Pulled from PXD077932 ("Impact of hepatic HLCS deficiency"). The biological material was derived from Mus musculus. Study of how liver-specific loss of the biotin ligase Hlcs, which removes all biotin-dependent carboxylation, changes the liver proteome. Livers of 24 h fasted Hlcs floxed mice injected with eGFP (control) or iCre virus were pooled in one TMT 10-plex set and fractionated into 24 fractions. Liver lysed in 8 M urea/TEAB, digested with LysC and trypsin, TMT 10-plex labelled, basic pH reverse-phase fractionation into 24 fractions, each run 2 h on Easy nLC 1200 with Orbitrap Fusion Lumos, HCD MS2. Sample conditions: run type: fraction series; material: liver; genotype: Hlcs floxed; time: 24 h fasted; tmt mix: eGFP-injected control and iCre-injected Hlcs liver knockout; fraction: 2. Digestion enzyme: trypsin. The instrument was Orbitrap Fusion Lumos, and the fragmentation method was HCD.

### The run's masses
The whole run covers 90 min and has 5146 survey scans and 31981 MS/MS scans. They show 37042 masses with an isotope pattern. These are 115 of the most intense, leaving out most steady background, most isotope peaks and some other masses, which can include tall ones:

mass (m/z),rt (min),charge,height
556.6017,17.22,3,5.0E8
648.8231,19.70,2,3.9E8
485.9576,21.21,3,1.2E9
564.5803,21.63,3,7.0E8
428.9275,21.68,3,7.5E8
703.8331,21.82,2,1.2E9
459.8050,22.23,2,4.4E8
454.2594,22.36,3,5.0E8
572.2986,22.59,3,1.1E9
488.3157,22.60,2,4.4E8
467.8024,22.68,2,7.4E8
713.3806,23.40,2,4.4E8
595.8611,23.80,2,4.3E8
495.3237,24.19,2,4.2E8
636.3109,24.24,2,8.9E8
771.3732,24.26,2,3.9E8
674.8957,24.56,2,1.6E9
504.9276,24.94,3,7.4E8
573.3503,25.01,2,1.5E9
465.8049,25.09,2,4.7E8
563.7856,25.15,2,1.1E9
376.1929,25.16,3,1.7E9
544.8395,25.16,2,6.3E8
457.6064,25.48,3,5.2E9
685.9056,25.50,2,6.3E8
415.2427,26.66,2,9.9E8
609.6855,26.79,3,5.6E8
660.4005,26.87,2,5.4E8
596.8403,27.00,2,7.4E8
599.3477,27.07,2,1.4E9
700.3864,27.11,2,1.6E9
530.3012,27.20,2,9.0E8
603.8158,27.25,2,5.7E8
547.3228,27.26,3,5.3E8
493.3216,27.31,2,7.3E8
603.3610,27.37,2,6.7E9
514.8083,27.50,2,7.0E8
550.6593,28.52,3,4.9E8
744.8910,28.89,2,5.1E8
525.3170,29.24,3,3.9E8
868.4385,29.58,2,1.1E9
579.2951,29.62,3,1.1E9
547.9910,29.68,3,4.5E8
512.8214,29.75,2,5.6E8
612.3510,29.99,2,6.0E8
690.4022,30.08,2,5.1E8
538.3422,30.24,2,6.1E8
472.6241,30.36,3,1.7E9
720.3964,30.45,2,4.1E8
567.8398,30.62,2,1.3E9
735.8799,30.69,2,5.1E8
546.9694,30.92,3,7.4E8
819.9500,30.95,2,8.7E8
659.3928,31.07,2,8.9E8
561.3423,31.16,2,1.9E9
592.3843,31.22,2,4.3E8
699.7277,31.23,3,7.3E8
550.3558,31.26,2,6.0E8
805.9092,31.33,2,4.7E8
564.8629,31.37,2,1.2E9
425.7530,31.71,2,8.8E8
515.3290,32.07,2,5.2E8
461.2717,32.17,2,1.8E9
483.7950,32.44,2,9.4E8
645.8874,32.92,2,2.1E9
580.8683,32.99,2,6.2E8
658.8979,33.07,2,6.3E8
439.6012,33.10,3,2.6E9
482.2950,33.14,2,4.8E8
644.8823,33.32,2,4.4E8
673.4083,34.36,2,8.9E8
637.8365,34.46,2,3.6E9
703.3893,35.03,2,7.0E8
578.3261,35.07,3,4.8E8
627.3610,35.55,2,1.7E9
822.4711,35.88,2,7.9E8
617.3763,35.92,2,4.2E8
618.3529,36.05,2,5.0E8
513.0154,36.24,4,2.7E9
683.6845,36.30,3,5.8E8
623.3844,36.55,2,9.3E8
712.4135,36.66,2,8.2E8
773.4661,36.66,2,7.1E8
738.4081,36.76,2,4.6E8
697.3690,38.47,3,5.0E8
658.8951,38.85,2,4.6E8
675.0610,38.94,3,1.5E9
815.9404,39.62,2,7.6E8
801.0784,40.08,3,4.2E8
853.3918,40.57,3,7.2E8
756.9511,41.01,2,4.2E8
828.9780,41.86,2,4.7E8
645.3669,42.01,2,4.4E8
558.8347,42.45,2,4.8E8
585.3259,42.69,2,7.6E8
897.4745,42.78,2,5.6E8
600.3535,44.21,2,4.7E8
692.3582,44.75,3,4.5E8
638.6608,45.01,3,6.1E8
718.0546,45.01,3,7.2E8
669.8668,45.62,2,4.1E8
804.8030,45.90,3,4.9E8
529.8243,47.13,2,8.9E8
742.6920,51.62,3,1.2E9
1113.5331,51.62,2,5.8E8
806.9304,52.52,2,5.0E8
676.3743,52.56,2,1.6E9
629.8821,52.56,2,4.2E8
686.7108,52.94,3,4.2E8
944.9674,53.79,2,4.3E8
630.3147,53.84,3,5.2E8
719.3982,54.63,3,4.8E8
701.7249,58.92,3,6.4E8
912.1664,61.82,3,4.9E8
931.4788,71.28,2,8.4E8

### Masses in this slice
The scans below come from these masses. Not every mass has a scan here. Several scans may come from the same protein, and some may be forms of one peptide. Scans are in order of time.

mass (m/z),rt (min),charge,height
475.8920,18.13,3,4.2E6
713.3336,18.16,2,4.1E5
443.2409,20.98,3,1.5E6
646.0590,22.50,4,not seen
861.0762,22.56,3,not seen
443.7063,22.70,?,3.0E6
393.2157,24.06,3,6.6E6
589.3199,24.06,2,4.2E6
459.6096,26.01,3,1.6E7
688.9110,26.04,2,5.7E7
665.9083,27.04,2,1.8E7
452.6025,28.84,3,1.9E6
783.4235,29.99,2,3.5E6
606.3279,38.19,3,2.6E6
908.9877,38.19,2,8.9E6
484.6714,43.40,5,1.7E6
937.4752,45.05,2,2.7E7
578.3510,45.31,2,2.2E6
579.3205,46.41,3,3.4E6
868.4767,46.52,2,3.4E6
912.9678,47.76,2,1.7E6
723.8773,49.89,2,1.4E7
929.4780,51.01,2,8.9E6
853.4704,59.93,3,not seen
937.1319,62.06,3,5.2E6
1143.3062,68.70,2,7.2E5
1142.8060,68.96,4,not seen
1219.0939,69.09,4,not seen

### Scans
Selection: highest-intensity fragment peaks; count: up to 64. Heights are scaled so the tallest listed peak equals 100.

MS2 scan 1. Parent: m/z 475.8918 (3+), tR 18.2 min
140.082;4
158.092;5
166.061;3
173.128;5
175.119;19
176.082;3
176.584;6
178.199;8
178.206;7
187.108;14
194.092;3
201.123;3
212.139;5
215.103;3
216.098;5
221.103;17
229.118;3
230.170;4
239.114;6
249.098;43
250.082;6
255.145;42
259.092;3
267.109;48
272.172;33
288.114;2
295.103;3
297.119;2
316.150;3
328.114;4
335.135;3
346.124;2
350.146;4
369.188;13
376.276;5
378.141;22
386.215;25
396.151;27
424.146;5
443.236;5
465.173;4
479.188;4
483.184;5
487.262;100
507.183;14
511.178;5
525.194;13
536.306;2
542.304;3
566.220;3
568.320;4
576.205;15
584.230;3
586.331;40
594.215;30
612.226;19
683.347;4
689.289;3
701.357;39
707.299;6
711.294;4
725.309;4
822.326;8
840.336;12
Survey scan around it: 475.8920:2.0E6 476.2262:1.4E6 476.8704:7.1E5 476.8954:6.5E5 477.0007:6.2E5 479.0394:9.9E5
Ions assigned: 175.119 = y1+ +R | 272.172 = y2+ +P | 386.215 = y3+ +N | 487.262 = y4+ +T | 586.331 = y5+ +V | 701.357 = y6+ +D | 267.109 = b2+ +EH | 396.151 = b3+ +E | 525.194 = b4+ +E | 612.226 = b5+ +S | 725.309 = b6+ +L | 840.336 = b7+ +D | 158.092 = y1-NH3+ | 255.145 = y2-NH3+ | 369.188 = y3-NH3+ | 568.320 = y5-H2O+ | 683.347 = y6-H2O+ | 249.098 = b2-H2O+ | 378.141 = b3-H2O+ | 507.183 = b4-H2O+ | 594.215 = b5-H2O+ | 707.299 = b6-H2O+ | 822.326 = b7-H2O+ | 239.114 = a2+ | 584.230 = a5+ | 173.128 = int SL-CO | 187.108 = int DV-CO | 201.123 = int SL | 215.103 = int DV | 216.098 = int TN | 229.118 = int LD | 259.092 = int EE | 316.150 = int SLD | 328.114 = int EES-H2O | 346.124 = int EES | 483.184 = int HEES
Best hit: EHEESLDVTNPR (confident)
Protein: Cytochrome P450 2C40 (Cyp2c40, P56657)

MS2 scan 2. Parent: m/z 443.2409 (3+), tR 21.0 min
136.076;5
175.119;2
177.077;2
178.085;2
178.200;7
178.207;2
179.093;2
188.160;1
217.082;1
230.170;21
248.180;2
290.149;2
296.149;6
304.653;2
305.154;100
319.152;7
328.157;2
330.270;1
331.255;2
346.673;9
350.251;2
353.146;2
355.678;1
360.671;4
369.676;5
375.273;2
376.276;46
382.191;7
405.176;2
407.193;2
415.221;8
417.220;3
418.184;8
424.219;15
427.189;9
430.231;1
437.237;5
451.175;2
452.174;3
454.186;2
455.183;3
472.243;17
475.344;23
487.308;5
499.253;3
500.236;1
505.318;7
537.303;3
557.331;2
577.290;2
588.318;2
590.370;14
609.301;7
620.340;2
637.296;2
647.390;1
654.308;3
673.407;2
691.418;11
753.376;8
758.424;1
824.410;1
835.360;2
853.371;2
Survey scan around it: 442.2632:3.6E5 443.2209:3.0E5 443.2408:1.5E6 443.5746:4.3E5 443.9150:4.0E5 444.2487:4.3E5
Ions assigned: 376.276 = y1+ +K(tmt) | 475.344 = y2+ +V | 590.370 = y3+ +D | 609.301 = b3+ +(tmt)-SYE | 853.371 = b5+ +ED | 835.360 = b5-H2O+ | 437.237 = p-H2O+++ | 136.076 = immonium Y | 230.170 = intact tag
Best hit: (tmt)-SYEEDVK(tmt) (doubtful)
Protein: Phakinin (Bfsp2, Q6NVD9), if the peptide is right

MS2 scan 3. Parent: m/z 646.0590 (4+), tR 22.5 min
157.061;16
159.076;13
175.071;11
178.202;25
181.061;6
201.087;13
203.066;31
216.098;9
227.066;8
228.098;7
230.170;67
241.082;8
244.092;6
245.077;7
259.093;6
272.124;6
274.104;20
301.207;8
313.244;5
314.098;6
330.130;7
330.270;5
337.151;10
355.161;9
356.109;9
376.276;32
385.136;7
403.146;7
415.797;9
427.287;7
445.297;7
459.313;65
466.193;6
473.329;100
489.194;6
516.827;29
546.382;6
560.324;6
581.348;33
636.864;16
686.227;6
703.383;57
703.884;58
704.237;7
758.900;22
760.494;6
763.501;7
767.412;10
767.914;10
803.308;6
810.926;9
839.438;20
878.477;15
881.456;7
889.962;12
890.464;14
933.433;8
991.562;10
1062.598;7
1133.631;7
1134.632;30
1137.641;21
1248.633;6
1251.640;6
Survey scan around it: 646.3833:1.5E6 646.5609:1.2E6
Ions assigned: 376.276 = y1+ +K(tmt) | 473.329 = y2+ +P | 415.797 = y3++ +K(tmt) | 459.313 = y4++ +S | 516.827 = y5++ +D | 581.348 = y6++ +E | 703.383 = y8++ +DE | 767.412 = y9++ +Q | 810.926 = y10++ +S | 839.438 = y11++ +G | 889.962 = y12++ +T | 203.066 = b2+ +SD | 274.104 = b3+ +A | 403.146 = b4+ +E | 704.237 = b7+ +EDG | 803.308 = b8+ +V | 636.864 = y7-H2O++ | 758.900 = y9-NH3++ | 881.456 = y12-NH3++ | 385.136 = b4-H2O+ | 686.227 = b7-H2O+ | 175.071 = a2+ | 159.076 = int TG | 201.087 = int AE | 216.098 = int SQ | 227.066 = int ED-H2O | 241.082 = int EE-H2O | 244.092 = int QD | 245.077 = int ED | 259.093 = int EE | 272.124 = int DGV | 330.130 = int AEE | 427.287 = int SK(tmt)-H2O | 445.297 = int SK(tmt) | 560.324 = int DSK(tmt) | 230.170 = intact tag | 703.884 = y8++ isotope | 767.914 = y9++ isotope | 890.464 = y12++ isotope
Best hit: SDAEEDGVTGSQDEEDSK(tmt)PK(tmt) (confident)
Protein: Calnexin (Canx, P35564)

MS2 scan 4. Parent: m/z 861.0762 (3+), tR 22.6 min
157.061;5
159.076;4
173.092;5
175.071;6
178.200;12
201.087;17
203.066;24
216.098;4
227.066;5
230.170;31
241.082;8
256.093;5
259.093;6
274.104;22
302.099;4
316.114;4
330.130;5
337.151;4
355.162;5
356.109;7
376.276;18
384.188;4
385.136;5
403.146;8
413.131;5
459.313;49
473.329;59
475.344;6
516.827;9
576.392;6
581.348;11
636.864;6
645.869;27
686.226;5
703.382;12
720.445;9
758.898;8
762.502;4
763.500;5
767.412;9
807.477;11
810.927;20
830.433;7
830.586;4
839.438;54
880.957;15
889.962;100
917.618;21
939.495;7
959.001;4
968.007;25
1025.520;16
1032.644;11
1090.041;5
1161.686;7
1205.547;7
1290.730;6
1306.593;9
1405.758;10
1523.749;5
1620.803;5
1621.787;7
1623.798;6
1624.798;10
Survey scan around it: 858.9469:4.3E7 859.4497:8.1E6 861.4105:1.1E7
The same neutral mass as scan 3, at another charge and at about the same time. Shared peaks include scan 3's y4++, y5++, y6++, y8++, y9++, y10++, y11++ and y12++.
Ions assigned: 376.276 = y1+ +K(tmt) | 473.329 = y2+ +P | 830.586 = y3+ +K(tmt) | 917.618 = y4+ +S | 459.313 = y4++ | 1032.644 = y5+ +D | 516.827 = y5++ | 1161.686 = y6+ +E | 581.348 = y6++ | 1290.730 = y7+ +E | 645.869 = y7++ | 1405.758 = y8+ +D | 703.382 = y8++ | 767.412 = y9++ +Q | 810.927 = y10++ +S | 839.438 = y11++ +G | 889.962 = y12++ +T | 939.495 = y13++ +V | 968.007 = y14++ +G | 1025.520 = y15++ +D | 1090.041 = y16++ +E | 203.066 = b2+ +SD | 274.104 = b3+ +A | 403.146 = b4+ +E | 636.864 = y7-H2O++ | 758.898 = y9-NH3++ | 830.433 = y11-H2O++ | 880.957 = y12-H2O++ | 959.001 = y14-H2O++ | 256.093 = b3-H2O+ | 385.136 = b4-H2O+ | 686.226 = b7-H2O+ | 175.071 = a2+ | 159.076 = int TG | 173.092 = int AE-CO | 201.087 = int AE | 216.098 = int SQ | 241.082 = int EE-H2O | 259.093 = int EE | 302.099 = int EDG | 316.114 = int DAE | 330.130 = int AEE | 230.170 = intact tag
Best hit: SDAEEDGVTGSQDEEDSK(tmt)PK(tmt) (confident)
Protein: Calnexin (Canx, P35564)

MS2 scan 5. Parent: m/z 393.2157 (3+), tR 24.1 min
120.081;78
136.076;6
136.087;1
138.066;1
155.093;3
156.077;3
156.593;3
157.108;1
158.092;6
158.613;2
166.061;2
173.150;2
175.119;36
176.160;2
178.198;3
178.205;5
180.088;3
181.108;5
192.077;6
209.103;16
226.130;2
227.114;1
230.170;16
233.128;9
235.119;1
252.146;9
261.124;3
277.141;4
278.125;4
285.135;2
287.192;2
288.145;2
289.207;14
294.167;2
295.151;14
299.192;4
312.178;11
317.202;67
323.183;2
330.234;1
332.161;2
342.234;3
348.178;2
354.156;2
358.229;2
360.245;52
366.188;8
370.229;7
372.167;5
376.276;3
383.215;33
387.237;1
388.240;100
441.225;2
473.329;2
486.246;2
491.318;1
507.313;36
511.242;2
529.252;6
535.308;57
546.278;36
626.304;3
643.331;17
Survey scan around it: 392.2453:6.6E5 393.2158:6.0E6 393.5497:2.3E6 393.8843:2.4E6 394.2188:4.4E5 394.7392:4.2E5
Ions assigned: 175.119 = y1+ +R | 312.178 = y2+ +H | 156.593 = y2++ | 383.215 = y3+ +A | 546.278 = y4+ +Y | 643.331 = y5+ +P | 317.202 = b1+ +(tmt)-S | 388.240 = b2+ +A | 535.308 = b3+ +F | 157.108 = y1-H2O+ | 158.092 = y1-NH3+ | 294.167 = y2-H2O+ | 295.151 = y2-NH3+ | 366.188 = y3-NH3+ | 529.252 = y4-NH3+ | 626.304 = y5-NH3+ | 370.229 = b2-H2O+ | 289.207 = a1+ | 360.245 = a2+ | 507.313 = a3+ | 181.108 = int AH-CO | 209.103 = int AH | 233.128 = int PY-CO | 261.124 = int PY | 332.161 = int PYA | 372.167 = int YAH | 120.081 = immonium F | 136.076 = immonium Y | 230.170 = intact tag
Best hit: (tmt)-SAFPYAHR (confident)
Protein: Phosphopantothenate--cysteine ligase (Ppcs, Q8VDG5)

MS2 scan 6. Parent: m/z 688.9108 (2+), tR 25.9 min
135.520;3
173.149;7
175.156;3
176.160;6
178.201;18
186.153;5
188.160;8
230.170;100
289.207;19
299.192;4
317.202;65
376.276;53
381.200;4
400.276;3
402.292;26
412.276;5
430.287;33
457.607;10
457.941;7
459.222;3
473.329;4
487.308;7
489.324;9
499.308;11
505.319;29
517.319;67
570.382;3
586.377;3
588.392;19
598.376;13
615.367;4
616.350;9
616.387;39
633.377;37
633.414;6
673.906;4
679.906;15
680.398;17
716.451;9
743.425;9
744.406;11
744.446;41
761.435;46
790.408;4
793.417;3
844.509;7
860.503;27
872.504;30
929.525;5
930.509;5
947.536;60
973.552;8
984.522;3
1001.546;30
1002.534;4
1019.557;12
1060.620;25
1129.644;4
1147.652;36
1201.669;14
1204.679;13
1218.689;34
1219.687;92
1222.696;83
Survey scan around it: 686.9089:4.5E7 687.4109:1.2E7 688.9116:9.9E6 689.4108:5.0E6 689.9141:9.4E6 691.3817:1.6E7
Ions assigned: 376.276 = y1+ +K(tmt) | 505.319 = y2+ +E | 633.377 = y3+ +Q | 761.435 = y4+ +Q | 860.503 = y5+ +V | 947.536 = y6+ +S | 1060.620 = y7+ +I | 317.202 = b1+ +(tmt)-S | 430.287 = b2+ +I | 517.319 = b3+ +S | 616.387 = b4+ +V | 744.446 = b5+ +Q | 872.504 = b6+ +Q | 1001.546 = b7+ +E | 487.308 = y2-H2O+ | 615.367 = y3-H2O+ | 616.350 = y3-NH3+ | 743.425 = y4-H2O+ | 744.406 = y4-NH3+ | 929.525 = y6-H2O+ | 930.509 = y6-NH3+ | 412.276 = b2-H2O+ | 499.308 = b3-H2O+ | 598.376 = b4-H2O+ | 984.522 = b7-NH3+ | 289.207 = a1+ | 402.292 = a2+ | 489.324 = a3+ | 588.392 = a4+ | 716.451 = a5+ | 844.509 = a6+ | 973.552 = a7+ | 679.906 = p-H2O++ | 680.398 = p-NH3++ | 230.170 = intact tag
Best hit: (tmt)-SISVQQEK(tmt) (confident)
Protein: ATP synthase peripheral stalk subunit b, mitochondrial (Atp5pb, Q9CQQ7)

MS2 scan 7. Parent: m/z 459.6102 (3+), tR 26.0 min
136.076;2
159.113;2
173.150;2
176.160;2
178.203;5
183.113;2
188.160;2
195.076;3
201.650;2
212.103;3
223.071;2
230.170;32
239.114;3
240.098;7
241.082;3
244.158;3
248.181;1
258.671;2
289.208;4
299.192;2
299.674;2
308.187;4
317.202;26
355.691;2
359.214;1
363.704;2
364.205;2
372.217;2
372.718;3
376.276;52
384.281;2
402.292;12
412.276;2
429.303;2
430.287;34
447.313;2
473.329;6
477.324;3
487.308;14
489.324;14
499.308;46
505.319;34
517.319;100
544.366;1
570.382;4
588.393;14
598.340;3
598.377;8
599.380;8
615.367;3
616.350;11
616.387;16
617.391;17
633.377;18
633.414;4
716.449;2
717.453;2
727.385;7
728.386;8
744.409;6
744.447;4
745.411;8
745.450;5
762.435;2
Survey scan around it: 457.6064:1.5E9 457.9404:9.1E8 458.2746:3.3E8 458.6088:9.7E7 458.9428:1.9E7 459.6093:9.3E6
The same neutral mass as scan 6, at another charge and at about the same time. Shared peaks include that scan's b1+, b2+, b3+, b4+, b5+, y1+, y2+ and y3+.
Ions assigned: 376.276 = y1+ +K(tmt) | 505.319 = y2+ +E | 633.377 = y3+ +Q | 317.202 = b1+ +(tmt)-S | 430.287 = b2+ +I | 517.319 = b3+ +S | 616.387 = b4+ +V | 744.447 = b5+ +Q | 487.308 = y2-H2O+ | 244.158 = y2-H2O++ | 615.367 = y3-H2O+ | 616.350 = y3-NH3+ | 308.187 = y3-H2O++ | 744.409 = y4-NH3+ | 372.217 = y4-H2O++ | 412.276 = b2-H2O+ | 499.308 = b3-H2O+ | 598.377 = b4-H2O+ | 289.208 = a1+ | 402.292 = a2+ | 489.324 = a3+ | 588.393 = a4+ | 716.449 = a5+ | 230.170 = intact tag
Best hit: (tmt)-SISVQQEK(tmt) (confident)
Protein: ATP synthase peripheral stalk subunit b, mitochondrial (Atp5pb, Q9CQQ7)

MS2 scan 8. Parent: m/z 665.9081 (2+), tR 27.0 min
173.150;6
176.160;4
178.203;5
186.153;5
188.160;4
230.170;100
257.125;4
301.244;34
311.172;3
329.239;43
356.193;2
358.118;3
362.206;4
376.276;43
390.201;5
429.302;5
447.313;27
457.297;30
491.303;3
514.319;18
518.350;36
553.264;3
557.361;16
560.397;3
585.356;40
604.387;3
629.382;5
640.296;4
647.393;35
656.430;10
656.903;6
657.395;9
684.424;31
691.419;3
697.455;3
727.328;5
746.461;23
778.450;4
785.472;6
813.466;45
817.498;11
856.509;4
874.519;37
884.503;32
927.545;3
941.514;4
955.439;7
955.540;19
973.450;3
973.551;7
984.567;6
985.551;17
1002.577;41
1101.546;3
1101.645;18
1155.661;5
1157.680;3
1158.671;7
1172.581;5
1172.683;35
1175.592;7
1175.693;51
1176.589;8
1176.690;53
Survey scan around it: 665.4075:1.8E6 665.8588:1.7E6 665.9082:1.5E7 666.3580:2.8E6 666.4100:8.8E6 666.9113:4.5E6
Ions assigned: 376.276 = y1+ +K(tmt) | 447.313 = y2+ +A | 518.350 = y3+ +A | 647.393 = y4+ +E | 746.461 = y5+ +V | 817.498 = y6+ +A | 874.519 = y7+ +G | 1002.577 = y8+ +Q | 329.239 = b1+ +(tmt)-V | 457.297 = b2+ +Q | 514.319 = b3+ +G | 585.356 = b4+ +A | 684.424 = b5+ +V | 813.466 = b6+ +E | 884.503 = b7+ +A | 955.540 = b8+ +A | 629.382 = y4-H2O+ | 856.509 = y7-H2O+ | 984.567 = y8-H2O+ | 985.551 = y8-NH3+ | 301.244 = a1+ | 429.302 = a2+ | 557.361 = a4+ | 656.430 = a5+ | 785.472 = a6+ | 927.545 = a8+ | 656.903 = p-H2O++ | 657.395 = p-NH3++ | 257.125 = int QGA | 356.193 = int QGAV | 230.170 = intact tag
Best hit: (tmt)-VQGAVEAAK(tmt) (confident)
Protein: Carboxypeptidase Q (Cpq, Q9WVJ3)

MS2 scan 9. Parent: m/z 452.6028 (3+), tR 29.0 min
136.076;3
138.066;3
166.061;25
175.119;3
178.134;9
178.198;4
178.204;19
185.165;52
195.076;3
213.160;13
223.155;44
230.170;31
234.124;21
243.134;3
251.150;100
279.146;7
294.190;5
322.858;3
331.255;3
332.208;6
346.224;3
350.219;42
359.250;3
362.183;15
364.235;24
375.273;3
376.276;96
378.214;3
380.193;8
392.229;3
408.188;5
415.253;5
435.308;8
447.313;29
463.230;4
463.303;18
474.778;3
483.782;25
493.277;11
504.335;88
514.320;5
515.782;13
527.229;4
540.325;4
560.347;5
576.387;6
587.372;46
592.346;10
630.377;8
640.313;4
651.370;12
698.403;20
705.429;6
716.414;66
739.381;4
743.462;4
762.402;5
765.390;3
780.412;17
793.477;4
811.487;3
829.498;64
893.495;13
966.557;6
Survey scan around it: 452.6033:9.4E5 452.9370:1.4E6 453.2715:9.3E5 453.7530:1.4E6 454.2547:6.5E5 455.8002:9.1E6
Ions assigned: 376.276 = y1+ +K(tmt) | 447.313 = y2+ +A | 504.335 = y3+ +G | 651.370 = y4+ +M(ox) | 780.412 = y5+ +E | 893.495 = y6+ +L | 515.782 = y7++ +H | 213.160 = b2+ +IV | 463.303 = b4+ +IH | 576.387 = b5+ +L | 705.429 = b6+ +E | 359.250 = y1-NH3+ | 587.372 = y4-CH4SO+ | 716.414 = y5-CH4SO+ | 762.402 = y5-H2O+ | 829.498 = y6-CH4SO+ | 966.557 = y7-CH4SO+ | 483.782 = y7-CH4SO++ | 185.165 = a2+ | 435.308 = a4+ | 350.219 = int VIH | 362.183 = int HLE-H2O | 364.235 = int IHL | 380.193 = int HLE | 493.277 = int IHLE | 527.229 = int HLEM(ox) | 230.170 = intact tag
Best hit: IVIHLEM(ox)GAK(tmt) (confident)
Protein: Carboxypeptidase Q (Cpq, Q9WVJ3)

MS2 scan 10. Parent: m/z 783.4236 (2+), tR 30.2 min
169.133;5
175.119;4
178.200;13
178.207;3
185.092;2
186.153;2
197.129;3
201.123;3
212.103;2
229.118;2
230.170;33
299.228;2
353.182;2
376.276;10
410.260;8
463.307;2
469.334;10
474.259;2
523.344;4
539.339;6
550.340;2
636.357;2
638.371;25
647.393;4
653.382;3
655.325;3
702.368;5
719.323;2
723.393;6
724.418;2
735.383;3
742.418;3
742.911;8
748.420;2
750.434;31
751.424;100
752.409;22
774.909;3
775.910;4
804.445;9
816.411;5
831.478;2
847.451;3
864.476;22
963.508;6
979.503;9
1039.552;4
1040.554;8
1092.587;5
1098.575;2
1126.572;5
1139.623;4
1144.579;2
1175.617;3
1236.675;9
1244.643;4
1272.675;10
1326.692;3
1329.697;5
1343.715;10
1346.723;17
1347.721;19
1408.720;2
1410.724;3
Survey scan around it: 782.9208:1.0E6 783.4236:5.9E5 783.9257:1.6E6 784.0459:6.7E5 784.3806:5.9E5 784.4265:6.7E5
Ions assigned: 376.276 = y1+ +K(tmt) | 539.339 = y2+ +Y | 653.382 = y3+ +N | 750.434 = y4+ +P | 864.476 = y5+ +N | 979.503 = y6+ +D | 1092.587 = y7+ +I | 474.259 = b2+ +(tmt)-PM(ox) | 702.368 = b4+ +ID | 816.411 = b5+ +N | 636.357 = y3-NH3+ | 847.451 = y5-NH3+ | 1175.617 = y8-CH4SO+ | 410.260 = b2-CH4SO+ | 523.344 = b3-CH4SO+ | 638.371 = b4-CH4SO+ | 752.409 = b5-CH4SO+ | 963.508 = b7-CH4SO+ | 1126.572 = b8-CH4SO+ | 299.228 = a1+ | 751.424 = p-CH4SO++ | 774.909 = p-NH3++ | 230.170 = intact tag
Best hit: (tmt)-PM(ox)IDNPNYK(tmt) (confident)
Protein: Calnexin (Canx, P35564)

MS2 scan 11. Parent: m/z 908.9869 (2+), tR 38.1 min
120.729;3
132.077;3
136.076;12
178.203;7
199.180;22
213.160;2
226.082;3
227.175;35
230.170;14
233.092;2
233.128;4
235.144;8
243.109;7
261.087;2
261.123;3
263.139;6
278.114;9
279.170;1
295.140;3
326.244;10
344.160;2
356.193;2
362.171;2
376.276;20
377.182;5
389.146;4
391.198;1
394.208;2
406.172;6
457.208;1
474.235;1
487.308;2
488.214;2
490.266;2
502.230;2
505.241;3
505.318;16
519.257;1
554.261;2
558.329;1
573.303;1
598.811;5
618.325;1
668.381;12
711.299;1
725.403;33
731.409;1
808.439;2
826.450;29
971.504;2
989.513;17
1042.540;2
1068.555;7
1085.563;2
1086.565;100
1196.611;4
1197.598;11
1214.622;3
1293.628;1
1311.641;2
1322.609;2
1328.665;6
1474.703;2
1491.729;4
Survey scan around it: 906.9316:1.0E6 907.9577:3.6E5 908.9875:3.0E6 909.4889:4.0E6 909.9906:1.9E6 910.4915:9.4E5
Ions assigned: 376.276 = y1+ +K(tmt) | 505.318 = y2+ +E | 668.381 = y3+ +Y | 725.403 = y4+ +G | 826.450 = y5+ +T | 989.513 = y6+ +Y | 1086.565 = y7+ +P | 1214.622 = y8+ +Q | 1328.665 = y9+ +N | 1491.729 = y10+ +Y | 227.175 = b2+ +II | 326.244 = b3+ +V | 731.409 = b6+ +YNQ | 487.308 = y2-H2O+ | 808.439 = y5-H2O+ | 971.504 = y6-H2O+ | 1068.555 = y7-H2O+ | 1196.611 = y8-H2O+ | 1197.598 = y8-NH3+ | 598.811 = y8-H2O++ | 1311.641 = y9-NH3+ | 1474.703 = y10-NH3+ | 199.180 = a2+ | 213.160 = int IV | 233.128 = int PY-CO | 235.144 = int VY-CO | 243.109 = int NQ | 261.123 = int PY | 263.139 = int VY | 278.114 = int YN | 344.160 = int PYT-H2O | 362.171 = int PYT | 377.182 = int VYN | 406.172 = int YNQ | 490.266 = int IVYN | 505.241 = int VYNQ | 711.299 = int PYTGYE | 136.076 = immonium Y | 230.170 = intact tag
Best hit: IIVYNQPYTGYEK(tmt) (confident)
Protein: Carboxypeptidase Q (Cpq, Q9WVJ3)

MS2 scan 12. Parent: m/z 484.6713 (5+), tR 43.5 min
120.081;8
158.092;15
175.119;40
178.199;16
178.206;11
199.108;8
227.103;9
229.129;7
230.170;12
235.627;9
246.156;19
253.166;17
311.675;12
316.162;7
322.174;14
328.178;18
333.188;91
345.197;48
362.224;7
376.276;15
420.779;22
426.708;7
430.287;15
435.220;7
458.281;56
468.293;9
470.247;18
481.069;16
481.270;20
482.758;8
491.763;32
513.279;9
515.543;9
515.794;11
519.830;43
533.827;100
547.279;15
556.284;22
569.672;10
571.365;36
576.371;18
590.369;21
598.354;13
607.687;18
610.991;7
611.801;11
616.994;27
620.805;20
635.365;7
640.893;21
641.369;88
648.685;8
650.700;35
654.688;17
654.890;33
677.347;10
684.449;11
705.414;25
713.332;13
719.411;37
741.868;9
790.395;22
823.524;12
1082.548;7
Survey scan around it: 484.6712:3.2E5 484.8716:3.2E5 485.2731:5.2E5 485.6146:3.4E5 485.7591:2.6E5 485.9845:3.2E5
Ions assigned: 175.119 = y1+ +R | 246.156 = y2+ +A | 333.188 = y3+ +S | 470.247 = y4+ +H | 235.627 = y4++ | 713.332 = y6+ +NE | 435.220 = y7++ +R | 491.763 = y8++ +L | 328.178 = y8+++ | 556.284 = y9++ +E | 620.805 = y10++ +E | 677.347 = y11++ +L | 741.868 = y12++ +E | 790.395 = y13++ +P | 616.994 = y15+++ +LR | 654.688 = y16+++ +L | 345.197 = b1+ +(tmt)-D | 458.281 = b2+ +I | 571.365 = b3+ +L | 684.449 = b4+ +L | 420.779 = b5++ +R | 533.827 = b7++ +PE | 590.369 = b8++ +L | 654.890 = b9++ +E | 719.411 = b10++ +E | 569.672 = b12+++ +LR | 607.687 = b13+++ +N | 650.700 = b14+++ +E | 158.092 = y1-NH3+ | 229.129 = y2-NH3+ | 316.162 = y3-NH3+ | 426.708 = y7-NH3++ | 482.758 = y8-H2O++ | 547.279 = y9-H2O++ | 611.801 = y10-H2O++ | 823.524 = b5-NH3+ | 430.287 = a2+ | 481.069 = p-H2O^5 | 481.270 = p-NH3^5 | 199.108 = int PE-CO | 227.103 = int PE | 513.279 = int ELRN | 230.170 = intact tag
Best hit: (tmt)-DILLRPELEELRNEHSAR (confident)
Protein: NADH-cytochrome b5 reductase 3 (Cyb5r3, Q9DCN2)

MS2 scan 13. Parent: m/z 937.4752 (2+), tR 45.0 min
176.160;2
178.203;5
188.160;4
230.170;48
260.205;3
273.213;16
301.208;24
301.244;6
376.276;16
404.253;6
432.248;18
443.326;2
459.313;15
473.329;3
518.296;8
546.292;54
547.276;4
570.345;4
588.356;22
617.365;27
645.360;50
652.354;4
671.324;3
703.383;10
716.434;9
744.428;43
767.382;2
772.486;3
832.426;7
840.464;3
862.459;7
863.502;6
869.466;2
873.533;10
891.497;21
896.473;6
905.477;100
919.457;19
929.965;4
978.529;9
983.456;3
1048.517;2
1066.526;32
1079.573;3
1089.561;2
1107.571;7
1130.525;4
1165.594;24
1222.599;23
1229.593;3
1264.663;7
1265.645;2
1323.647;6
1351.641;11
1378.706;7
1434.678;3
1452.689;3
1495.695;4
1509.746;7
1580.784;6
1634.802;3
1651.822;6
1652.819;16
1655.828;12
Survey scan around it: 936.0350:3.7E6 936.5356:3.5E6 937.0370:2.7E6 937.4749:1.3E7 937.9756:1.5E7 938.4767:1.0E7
Ions assigned: 376.276 = y1+ +K(tmt) | 652.354 = y3+ +EM(ox) | 767.382 = y4+ +D | 1107.571 = b7+ | 1222.599 = b8+ +D | 1351.641 = b9+ +E | 459.313 = y2-CH4SO+ | 588.356 = y3-CH4SO+ | 703.383 = y4-CH4SO+ | 1089.561 = b7-H2O+ | 1434.678 = b10-CH4SO+ | 1079.573 = a7+ | 1323.647 = a9+ | 905.477 = p-CH4SO++ | 230.170 = intact tag
Best hit: YDGK(tmt)WEVDEM(ox)K(tmt) (tentative)
Protein: Calnexin (Canx, P35564), if the peptide is right

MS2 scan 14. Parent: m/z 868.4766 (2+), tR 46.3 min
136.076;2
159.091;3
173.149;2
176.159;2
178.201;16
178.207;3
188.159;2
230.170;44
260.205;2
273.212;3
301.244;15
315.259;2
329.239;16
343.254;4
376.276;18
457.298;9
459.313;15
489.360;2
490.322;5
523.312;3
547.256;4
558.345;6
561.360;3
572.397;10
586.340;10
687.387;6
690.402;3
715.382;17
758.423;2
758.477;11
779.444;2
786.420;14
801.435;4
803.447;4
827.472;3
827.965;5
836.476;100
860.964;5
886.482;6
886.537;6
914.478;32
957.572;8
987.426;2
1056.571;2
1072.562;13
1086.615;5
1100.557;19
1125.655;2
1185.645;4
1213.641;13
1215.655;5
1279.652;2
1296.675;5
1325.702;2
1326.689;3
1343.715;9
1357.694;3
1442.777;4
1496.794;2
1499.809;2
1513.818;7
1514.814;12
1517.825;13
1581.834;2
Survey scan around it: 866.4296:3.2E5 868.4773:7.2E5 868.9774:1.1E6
Ions assigned: 376.276 = y1+ +K(tmt) | 523.312 = y2+ +M(ox) | 1279.652 = y8+ | 329.239 = b1+ +(tmt)-V | 457.298 = b2+ +Q | 586.340 = b3+ +E | 715.382 = b4+ +E | 786.420 = b5+ +A | 914.478 = b6+ +Q | 1100.557 = b7+ +W | 1213.641 = b8+ +L | 459.313 = y2-CH4SO+ | 572.397 = y3-CH4SO+ | 758.477 = y4-CH4SO+ | 886.537 = y5-CH4SO+ | 957.572 = y6-CH4SO+ | 1086.615 = y7-CH4SO+ | 1215.655 = y8-CH4SO+ | 1343.715 = y9-CH4SO+ | 1296.675 = b9-CH4SO+ | 301.244 = a1+ | 558.345 = a3+ | 687.387 = a4+ | 758.423 = a5+ | 886.482 = a6+ | 1072.562 = a7+ | 1185.645 = a8+ | 836.476 = p-CH4SO++ | 159.091 = immonium W | 230.170 = intact tag
Best hit: (tmt)-VQEEAQWLM(ox)K(tmt) (confident)
Protein: Cytochrome P450 2C40 (Cyp2c40, P56657)

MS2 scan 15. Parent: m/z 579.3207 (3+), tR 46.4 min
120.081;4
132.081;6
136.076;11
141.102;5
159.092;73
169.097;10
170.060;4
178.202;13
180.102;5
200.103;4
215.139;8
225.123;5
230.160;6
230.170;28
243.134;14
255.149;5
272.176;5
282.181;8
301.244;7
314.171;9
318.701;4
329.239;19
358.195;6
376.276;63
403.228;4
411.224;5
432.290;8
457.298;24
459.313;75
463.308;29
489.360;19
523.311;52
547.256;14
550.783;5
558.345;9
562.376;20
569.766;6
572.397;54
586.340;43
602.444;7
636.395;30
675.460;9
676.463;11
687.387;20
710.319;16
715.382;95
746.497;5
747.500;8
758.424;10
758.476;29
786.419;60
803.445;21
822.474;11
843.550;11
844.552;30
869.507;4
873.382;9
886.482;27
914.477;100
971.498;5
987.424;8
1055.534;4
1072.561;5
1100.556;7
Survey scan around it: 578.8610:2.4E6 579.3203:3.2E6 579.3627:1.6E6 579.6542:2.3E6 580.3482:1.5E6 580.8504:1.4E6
The same neutral mass as scan 14, at another charge and at about the same time. Shared peaks include scan 14's b2+, b3+, b4+, b5+, b6+, b7+, y1+ and y2+.
Ions assigned: 376.276 = y1+ +K(tmt) | 523.311 = y2+ +M(ox) | 636.395 = y3+ +L | 318.701 = y3++ | 822.474 = y4+ +W | 329.239 = b1+ +(tmt)-V | 457.298 = b2+ +Q | 586.340 = b3+ +E | 715.382 = b4+ +E | 786.419 = b5+ +A | 914.477 = b6+ +Q | 1100.556 = b7+ +W | 459.313 = y2-CH4SO+ | 572.397 = y3-CH4SO+ | 758.476 = y4-CH4SO+ | 403.228 = y4-NH3++ | 301.244 = a1+ | 558.345 = a3+ | 687.387 = a4+ | 758.424 = a5+ | 886.482 = a6+ | 1072.561 = a7+ | 200.103 = int AQ | 159.092 = immonium W | 230.170 = intact tag
Best hit: (tmt)-VQEEAQWLM(ox)K(tmt) (confident)
Protein: Cytochrome P450 2C40 (Cyp2c40, P56657)

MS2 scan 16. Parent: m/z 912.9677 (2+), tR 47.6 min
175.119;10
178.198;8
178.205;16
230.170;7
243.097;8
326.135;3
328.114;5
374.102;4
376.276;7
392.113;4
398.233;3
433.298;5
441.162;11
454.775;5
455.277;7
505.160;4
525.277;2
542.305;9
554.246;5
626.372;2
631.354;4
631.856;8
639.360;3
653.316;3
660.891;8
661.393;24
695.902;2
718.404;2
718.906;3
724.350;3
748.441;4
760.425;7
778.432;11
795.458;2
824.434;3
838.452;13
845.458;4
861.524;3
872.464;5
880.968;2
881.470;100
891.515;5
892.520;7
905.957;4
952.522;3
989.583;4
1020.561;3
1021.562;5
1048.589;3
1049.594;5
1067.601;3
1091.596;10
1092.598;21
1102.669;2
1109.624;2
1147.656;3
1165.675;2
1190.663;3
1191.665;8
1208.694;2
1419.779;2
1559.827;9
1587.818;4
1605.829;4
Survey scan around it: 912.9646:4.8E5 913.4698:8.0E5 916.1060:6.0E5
Ions assigned: 175.119 = y1+ +R | 542.305 = y6+ | 795.458 = y8+ +PR | 398.233 = y8++ | 454.775 = y9++ +L | 660.891 = y13++ | 718.404 = y14++ +D | 243.097 = b2+ +(ac)-AE | 505.160 = b4+ +M(ox)D | 525.277 = y6-NH3+ | 778.432 = y8-NH3+ | 891.515 = y9-NH3+ | 1020.561 = y10-NH3+ | 1091.596 = y11-NH3+ | 1190.663 = y12-NH3+ | 326.135 = b3-CH4SO+ | 441.162 = b4-CH4SO+ | 554.246 = b5-CH4SO+ | 653.316 = b6-CH4SO+ | 724.350 = b7-CH4SO+ | 880.968 = p-CH4SO++ | 718.906 = y14++ isotope
Best hit: (ac)-AEM(ox)DLVAELPRPAGAAR (fairly confident)
Protein: Phosphopantothenate--cysteine ligase (Ppcs, Q8VDG5)

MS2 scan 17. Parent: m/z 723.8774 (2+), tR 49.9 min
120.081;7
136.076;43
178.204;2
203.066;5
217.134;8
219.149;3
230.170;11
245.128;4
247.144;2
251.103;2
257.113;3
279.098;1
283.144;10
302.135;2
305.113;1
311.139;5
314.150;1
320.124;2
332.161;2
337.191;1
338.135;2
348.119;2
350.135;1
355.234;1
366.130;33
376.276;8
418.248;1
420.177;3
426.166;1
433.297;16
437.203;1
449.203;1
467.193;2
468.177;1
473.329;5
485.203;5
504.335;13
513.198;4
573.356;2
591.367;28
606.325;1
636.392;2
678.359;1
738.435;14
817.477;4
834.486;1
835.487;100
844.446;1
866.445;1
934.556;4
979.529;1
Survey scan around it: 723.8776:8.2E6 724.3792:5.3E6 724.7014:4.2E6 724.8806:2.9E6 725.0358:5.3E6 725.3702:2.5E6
Ions assigned: 376.276 = y1+ +K(tmt) | 433.297 = y2+ +G | 504.335 = y3+ +A | 591.367 = y4+ +S | 738.435 = y5+ +F | 835.487 = y6+ +P | 418.248 = y6++ | 934.556 = y7+ +V | 203.066 = b2+ +SD | 366.130 = b3+ +Y | 513.198 = b4+ +F | 573.356 = y4-H2O+ | 817.477 = y6-H2O+ | 348.119 = b3-H2O+ | 338.135 = a3+ | 485.203 = a4+ | 217.134 = int PF-CO | 219.149 = int FV-CO | 245.128 = int PF | 247.144 = int FV | 251.103 = int DY-CO | 279.098 = int DY | 283.144 = int YF-CO | 311.139 = int YF | 314.150 = int PFS-H2O | 332.161 = int PFS | 426.166 = int DYF | 120.081 = immonium F | 136.076 = immonium Y | 230.170 = intact tag
Best hit: SDYFVPFSAGK(tmt) (confident)
Protein: Cytochrome P450 2C40 (Cyp2c40, P56657)

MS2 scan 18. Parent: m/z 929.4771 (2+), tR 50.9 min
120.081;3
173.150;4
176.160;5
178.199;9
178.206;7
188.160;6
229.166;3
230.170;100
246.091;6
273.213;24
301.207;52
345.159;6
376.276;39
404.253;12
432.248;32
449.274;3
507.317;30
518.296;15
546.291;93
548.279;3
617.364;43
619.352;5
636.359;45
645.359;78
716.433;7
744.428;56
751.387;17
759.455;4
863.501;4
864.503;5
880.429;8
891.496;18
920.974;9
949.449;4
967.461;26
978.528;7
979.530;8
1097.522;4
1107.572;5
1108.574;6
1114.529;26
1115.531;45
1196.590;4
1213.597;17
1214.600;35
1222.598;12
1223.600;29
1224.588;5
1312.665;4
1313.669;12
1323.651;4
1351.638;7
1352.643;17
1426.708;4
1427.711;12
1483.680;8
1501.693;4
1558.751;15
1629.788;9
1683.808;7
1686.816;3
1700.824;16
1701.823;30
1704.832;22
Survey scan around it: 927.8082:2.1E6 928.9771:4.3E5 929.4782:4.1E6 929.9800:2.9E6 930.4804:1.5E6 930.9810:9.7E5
Ions assigned: 376.276 = y1+ +K(tmt) | 507.317 = y2+ +M | 636.359 = y3+ +E | 751.387 = y4+ +D | 1107.572 = b7+ | 1222.598 = b8+ +D | 1351.638 = b9+ +E | 1323.651 = a9+ | 230.170 = intact tag | 1108.574 = b7+ isotope
Best hit: YDGK(tmt)WEVDEMK(tmt) (tentative) or YDGK(tmt)WVEDEMK(tmt) (doubtful)
Two adjacent residues could be the other way round.
Protein: Calnexin (Canx, P35564), if the peptide is right

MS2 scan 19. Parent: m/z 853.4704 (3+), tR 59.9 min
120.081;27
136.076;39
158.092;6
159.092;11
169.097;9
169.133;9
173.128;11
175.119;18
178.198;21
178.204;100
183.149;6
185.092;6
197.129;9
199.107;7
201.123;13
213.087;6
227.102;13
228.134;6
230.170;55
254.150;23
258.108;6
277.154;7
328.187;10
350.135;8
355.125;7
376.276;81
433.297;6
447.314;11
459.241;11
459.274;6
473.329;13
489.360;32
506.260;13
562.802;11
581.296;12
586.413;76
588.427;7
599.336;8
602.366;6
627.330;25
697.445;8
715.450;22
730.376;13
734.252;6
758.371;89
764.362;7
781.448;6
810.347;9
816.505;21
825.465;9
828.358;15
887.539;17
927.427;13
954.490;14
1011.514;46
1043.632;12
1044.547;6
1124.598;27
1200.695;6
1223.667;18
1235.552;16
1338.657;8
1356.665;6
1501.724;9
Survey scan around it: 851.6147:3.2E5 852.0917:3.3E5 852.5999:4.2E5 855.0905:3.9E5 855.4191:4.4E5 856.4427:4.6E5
Ions assigned: 376.276 = y1+ +K(tmt) | 489.360 = y2+ +L | 586.413 = y3+ +P | 715.450 = y4+ +E | 816.505 = y5+ +T | 887.539 = y6+ +A | 1043.632 = y8+ +GV | 459.241 = b2+ +(tmt)-DN | 627.330 = b4+ +PA | 758.371 = b5+ +M | 954.490 = b7+ +PV | 1011.514 = b8+ +G | 1124.598 = b9+ +L | 1223.667 = b10+ +V | 697.445 = y4-H2O+ | 599.336 = a4+ | 730.376 = a5+ | 169.097 = int PA | 169.133 = int PV-CO | 197.129 = int PV | 199.107 = int EP-CO | 227.102 = int EP | 228.134 = int GVA | 254.150 = int PVG | 350.135 = int YEG | 136.076 = immonium Y | 230.170 = intact tag
Best hit: (tmt)-DNPAMPVGLVYEGVATEPLK(tmt) (confident)
Protein: Indoleamine 2,3-dioxygenase 2 (Ido2, Q8R0V5)

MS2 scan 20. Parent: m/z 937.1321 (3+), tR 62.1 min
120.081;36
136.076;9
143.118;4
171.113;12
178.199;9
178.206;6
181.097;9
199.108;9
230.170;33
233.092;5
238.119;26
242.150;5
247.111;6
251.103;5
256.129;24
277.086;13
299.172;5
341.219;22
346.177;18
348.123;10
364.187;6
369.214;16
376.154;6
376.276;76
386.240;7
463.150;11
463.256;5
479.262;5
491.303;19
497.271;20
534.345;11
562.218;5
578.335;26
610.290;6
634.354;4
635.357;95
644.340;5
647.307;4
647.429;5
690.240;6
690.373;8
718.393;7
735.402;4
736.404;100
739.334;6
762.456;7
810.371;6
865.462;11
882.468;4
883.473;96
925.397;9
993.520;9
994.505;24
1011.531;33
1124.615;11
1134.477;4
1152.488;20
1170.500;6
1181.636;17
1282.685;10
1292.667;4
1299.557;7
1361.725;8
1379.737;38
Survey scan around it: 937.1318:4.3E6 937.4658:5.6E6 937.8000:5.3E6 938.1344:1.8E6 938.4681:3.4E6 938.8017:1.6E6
Ions assigned: 376.276 = y1+ +K(tmt) | 491.303 = y2+ +D | 578.335 = y3+ +S | 635.357 = y4+ +G | 736.404 = y5+ +T | 883.473 = y6+ +F | 1011.531 = y7+ +Q | 1124.615 = y8+ +L | 1181.636 = y9+ +G | 1282.685 = y10+ +T | 1379.737 = y11+ +P | 690.373 = y11++ | 251.103 = b2+ +YS | 364.187 = b3+ +L | 463.256 = b4+ +V | 610.290 = b5+ +M(ox) | 739.334 = b6+ +E | 810.371 = b7+ +A | 925.397 = b8+ +D | 1170.500 = b11+ +SGT | 718.393 = y5-H2O+ | 865.462 = y6-H2O+ | 993.520 = y7-H2O+ | 994.505 = y7-NH3+ | 1361.725 = y11-H2O+ | 233.092 = b2-H2O+ | 346.177 = b3-H2O+ | 1152.488 = b11-H2O+ | 1299.557 = b12-H2O+ | 143.118 = int GL-CO | 171.113 = int GL | 181.097 = int PT-H2O | 199.108 = int PT | 238.119 = int PTG-H2O | 242.150 = int LQ | 247.111 = int VM(ox) | 256.129 = int PTG | 277.086 = int M(ox)E | 299.172 = int GLQ | 348.123 = int M(ox)EA | 369.214 = int LPTG | 376.154 = int VM(ox)E | 463.150 = int M(ox)EAD | 497.271 = int PTGLQ | 644.340 = int PTGLQF | 120.081 = immonium F | 136.076 = immonium Y | 230.170 = intact tag
Best hit: YSLVM(ox)EADSGTFLPTGLQFTGSDK(tmt) (confident)
Protein: Carboxypeptidase Q (Cpq, Q9WVJ3)

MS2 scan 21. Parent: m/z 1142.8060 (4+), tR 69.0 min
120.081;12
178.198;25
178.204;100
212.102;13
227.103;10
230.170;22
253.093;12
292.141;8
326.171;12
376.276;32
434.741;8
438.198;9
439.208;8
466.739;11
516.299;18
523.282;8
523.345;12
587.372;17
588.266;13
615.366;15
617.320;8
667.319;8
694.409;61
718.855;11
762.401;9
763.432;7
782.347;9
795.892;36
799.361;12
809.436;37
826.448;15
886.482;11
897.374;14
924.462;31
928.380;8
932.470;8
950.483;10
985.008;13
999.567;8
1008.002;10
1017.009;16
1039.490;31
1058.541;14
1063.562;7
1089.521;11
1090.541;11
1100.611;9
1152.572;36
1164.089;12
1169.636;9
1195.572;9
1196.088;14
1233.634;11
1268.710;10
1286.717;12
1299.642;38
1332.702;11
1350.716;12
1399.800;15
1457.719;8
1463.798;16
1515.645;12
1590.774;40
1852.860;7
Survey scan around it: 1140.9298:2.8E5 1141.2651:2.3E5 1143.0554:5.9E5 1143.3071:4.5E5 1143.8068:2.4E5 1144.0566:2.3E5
Ions assigned: 376.276 = y1+ +K(tmt) | 523.345 = y2+ +F | 694.409 = y4+ +GN | 809.436 = y5+ +N(deam) | 924.462 = y6+ +D | 1039.490 = y7+ +D | 1152.572 = y8+ +L | 1299.642 = y9+ +F | 718.855 = y10++ +H | 1590.774 = y12+ +PG | 795.892 = y12++ | 1852.860 = y14+ +FD | 1089.521 = y17++ +PEV | 516.299 = b3+ +(tmt)-GTQ | 615.366 = b4+ +V | 762.401 = b5+ +M(ox) | 950.483 = b7+ +TS | 1063.562 = b8+ +L | 1350.716 = b11+ +TSV | 1463.798 = b12+ +L | 1017.009 = b17++ | 1090.541 = b18++ +F | 1196.088 = b20++ +PN | 886.482 = b7-CH4SO+ | 932.470 = b7-H2O+ | 999.567 = b8-CH4SO+ | 1100.611 = b9-CH4SO+ | 1233.634 = b10-H2O+ | 1286.717 = b11-CH4SO+ | 1332.702 = b11-H2O+ | 1399.800 = b12-CH4SO+ | 1008.002 = b17-H2O++ | 587.372 = a4+ | 212.102 = int PN | 227.103 = int PE | 253.093 = int HD | 292.141 = int PGH | 326.171 = int PEV | 438.198 = int PNPE | 439.208 = int PGHF | 588.266 = int PEVFD | 667.319 = int PGHFLD | 120.081 = immonium F | 230.170 = intact tag
Best hit: (tmt)-GTQVM(ox)TSLTSVLHDSTEFPNPEVFDPGHFLDDN(deam)GNFK(tmt) (confident)
Protein: Cytochrome P450 2C40 (Cyp2c40, P56657)

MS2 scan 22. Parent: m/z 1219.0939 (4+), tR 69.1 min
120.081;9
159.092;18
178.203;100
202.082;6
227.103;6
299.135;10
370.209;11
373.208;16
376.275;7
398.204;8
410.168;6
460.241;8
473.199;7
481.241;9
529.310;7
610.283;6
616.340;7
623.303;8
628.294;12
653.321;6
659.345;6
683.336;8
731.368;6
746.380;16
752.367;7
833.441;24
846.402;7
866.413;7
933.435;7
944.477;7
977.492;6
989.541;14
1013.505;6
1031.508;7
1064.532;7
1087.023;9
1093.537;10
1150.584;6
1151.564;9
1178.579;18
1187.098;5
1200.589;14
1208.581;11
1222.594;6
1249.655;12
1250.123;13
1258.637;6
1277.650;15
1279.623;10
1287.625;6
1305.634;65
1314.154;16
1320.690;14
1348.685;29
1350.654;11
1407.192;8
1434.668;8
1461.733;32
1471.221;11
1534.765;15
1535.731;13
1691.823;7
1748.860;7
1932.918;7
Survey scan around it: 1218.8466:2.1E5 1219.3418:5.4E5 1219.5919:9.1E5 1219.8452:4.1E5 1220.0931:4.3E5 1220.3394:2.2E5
Ions assigned: no assignments
Best hit: no reliable match

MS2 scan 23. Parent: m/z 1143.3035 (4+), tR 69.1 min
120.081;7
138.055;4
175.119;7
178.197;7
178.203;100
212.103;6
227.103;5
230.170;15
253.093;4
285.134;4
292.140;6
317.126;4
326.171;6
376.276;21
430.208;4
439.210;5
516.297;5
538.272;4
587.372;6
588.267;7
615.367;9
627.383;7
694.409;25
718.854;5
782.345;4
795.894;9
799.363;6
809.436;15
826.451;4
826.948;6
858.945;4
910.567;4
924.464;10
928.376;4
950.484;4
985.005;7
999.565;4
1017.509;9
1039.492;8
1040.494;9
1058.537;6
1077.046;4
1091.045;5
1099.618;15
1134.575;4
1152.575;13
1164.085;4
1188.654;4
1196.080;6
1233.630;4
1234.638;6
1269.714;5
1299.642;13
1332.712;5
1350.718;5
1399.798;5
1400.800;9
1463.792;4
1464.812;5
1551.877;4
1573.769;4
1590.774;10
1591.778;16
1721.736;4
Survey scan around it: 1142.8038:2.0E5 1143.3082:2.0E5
Ions assigned: 376.276 = y1+ +K(tmt) | 694.409 = y4+ +GNF | 809.436 = y5+ +N(deam) | 924.464 = y6+ +D | 1039.492 = y7+ +D | 1152.575 = y8+ +L | 1299.642 = y9+ +F | 718.854 = y10++ +H | 1590.774 = y12+ +PG | 795.894 = y12++ | 516.297 = b3+ +(tmt)-GTQ | 615.367 = b4+ +V | 950.484 = b7+ +M(ox)TS | 1350.718 = b11+ | 1463.792 = b12+ +L | 1196.080 = b20++ | 1134.575 = y8-H2O+ | 999.565 = b8-CH4SO+ | 1233.630 = b10-H2O+ | 1332.712 = b11-H2O+ | 1399.798 = b12-CH4SO+ | 587.372 = a4+ | 292.140 = int PGH | 326.171 = int PEV | 439.210 = int PGHF | 588.267 = int PEVFD | 120.081 = immonium F | 230.170 = intact tag | 1040.494 = y7+ isotope | 1234.638 = b10-H2O+ isotope | 1400.800 = b12-CH4SO+ isotope | 1591.778 = y12+ isotope
Best hit: (tmt)-GTQVM(ox)TSLTSVLHDSTEFPNPEVFDPGHFLDDN(deam)GNFK(tmt) at M+2 (fairly confident)
Protein: Cytochrome P450 2C40 (Cyp2c40, P56657)

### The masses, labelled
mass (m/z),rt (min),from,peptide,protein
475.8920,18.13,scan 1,EHEESLDVTNPR,Cyp2c40
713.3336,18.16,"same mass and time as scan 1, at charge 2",EHEESLDVTNPR,Cyp2c40
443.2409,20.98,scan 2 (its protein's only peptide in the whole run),(tmt)-SYEEDVK(tmt) (only a guess),"Bfsp2, if the peptide is right (rests on one peptide)"
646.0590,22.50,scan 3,SDAEEDGVTGSQDEEDSK(tmt)PK(tmt),Canx
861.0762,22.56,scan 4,SDAEEDGVTGSQDEEDSK(tmt)PK(tmt),Canx
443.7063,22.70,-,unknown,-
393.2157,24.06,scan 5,(tmt)-SAFPYAHR,Ppcs
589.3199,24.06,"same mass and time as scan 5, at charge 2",(tmt)-SAFPYAHR,Ppcs
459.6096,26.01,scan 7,(tmt)-SISVQQEK(tmt),Atp5pb
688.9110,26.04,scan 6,(tmt)-SISVQQEK(tmt),Atp5pb
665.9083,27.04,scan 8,(tmt)-VQGAVEAAK(tmt),Cpq
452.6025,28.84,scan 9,IVIHLEM(ox)GAK(tmt),Cpq
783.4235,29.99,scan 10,(tmt)-PM(ox)IDNPNYK(tmt),Canx
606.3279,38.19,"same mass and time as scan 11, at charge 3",IIVYNQPYTGYEK(tmt),Cpq
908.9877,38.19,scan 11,IIVYNQPYTGYEK(tmt),Cpq
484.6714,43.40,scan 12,(tmt)-DILLRPELEELRNEHSAR,Cyb5r3
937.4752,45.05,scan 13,YDGK(tmt)WEVDEM(ox)K(tmt) (only a guess),"Canx, if the peptide is right"
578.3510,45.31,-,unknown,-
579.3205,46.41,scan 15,(tmt)-VQEEAQWLM(ox)K(tmt),Cyp2c40
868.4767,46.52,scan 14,(tmt)-VQEEAQWLM(ox)K(tmt),Cyp2c40
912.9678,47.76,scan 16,(ac)-AEM(ox)DLVAELPRPAGAAR,Ppcs
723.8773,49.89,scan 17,SDYFVPFSAGK(tmt),Cyp2c40
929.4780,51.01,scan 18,YDGK(tmt)WEVDEMK(tmt) (uncertain),"Canx, if the peptide is right"
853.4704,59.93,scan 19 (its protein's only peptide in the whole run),(tmt)-DNPAMPVGLVYEGVATEPLK(tmt),Ido2 (rests on one peptide)
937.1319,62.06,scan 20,YSLVM(ox)EADSGTFLPTGLQFTGSDK(tmt),Cpq
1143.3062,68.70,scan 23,(tmt)-GTQVM(ox)TSLTSVLHDSTEFPNPEVFDPGHFLDDN(deam)GNFK(tmt) at M+2,Cyp2c40
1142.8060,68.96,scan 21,(tmt)-GTQVM(ox)TSLTSVLHDSTEFPNPEVFDPGHFLDDN(deam)GNFK(tmt),Cyp2c40
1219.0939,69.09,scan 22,unknown,-

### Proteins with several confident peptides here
- Scans 1, 14, 15, 17, 21 and 23: 4 peptides of Cytochrome P450 2C40 (Cyp2c40, P56657). These scans cover residues 145-154, 250-261, 384-420 and 422-432 of its 491 residues.
- Scans 3, 4 and 10: 2 peptides of Calnexin (Canx, P35564). These scans cover residues 373-381 and 553-572 of its 591 residues. Scans 13 and 18 may belong here too.
- Scans 5 and 16: 2 peptides of Phosphopantothenate--cysteine ligase (Ppcs, Q8VDG5). These scans cover residues 2-18 and 88-95 of its 311 residues.
- Scans 8, 9, 11 and 20: 4 peptides of Carboxypeptidase Q (Cpq, Q9WVJ3). These scans cover residues 168-180, 186-194, 250-259 and 355-378 of its 470 residues.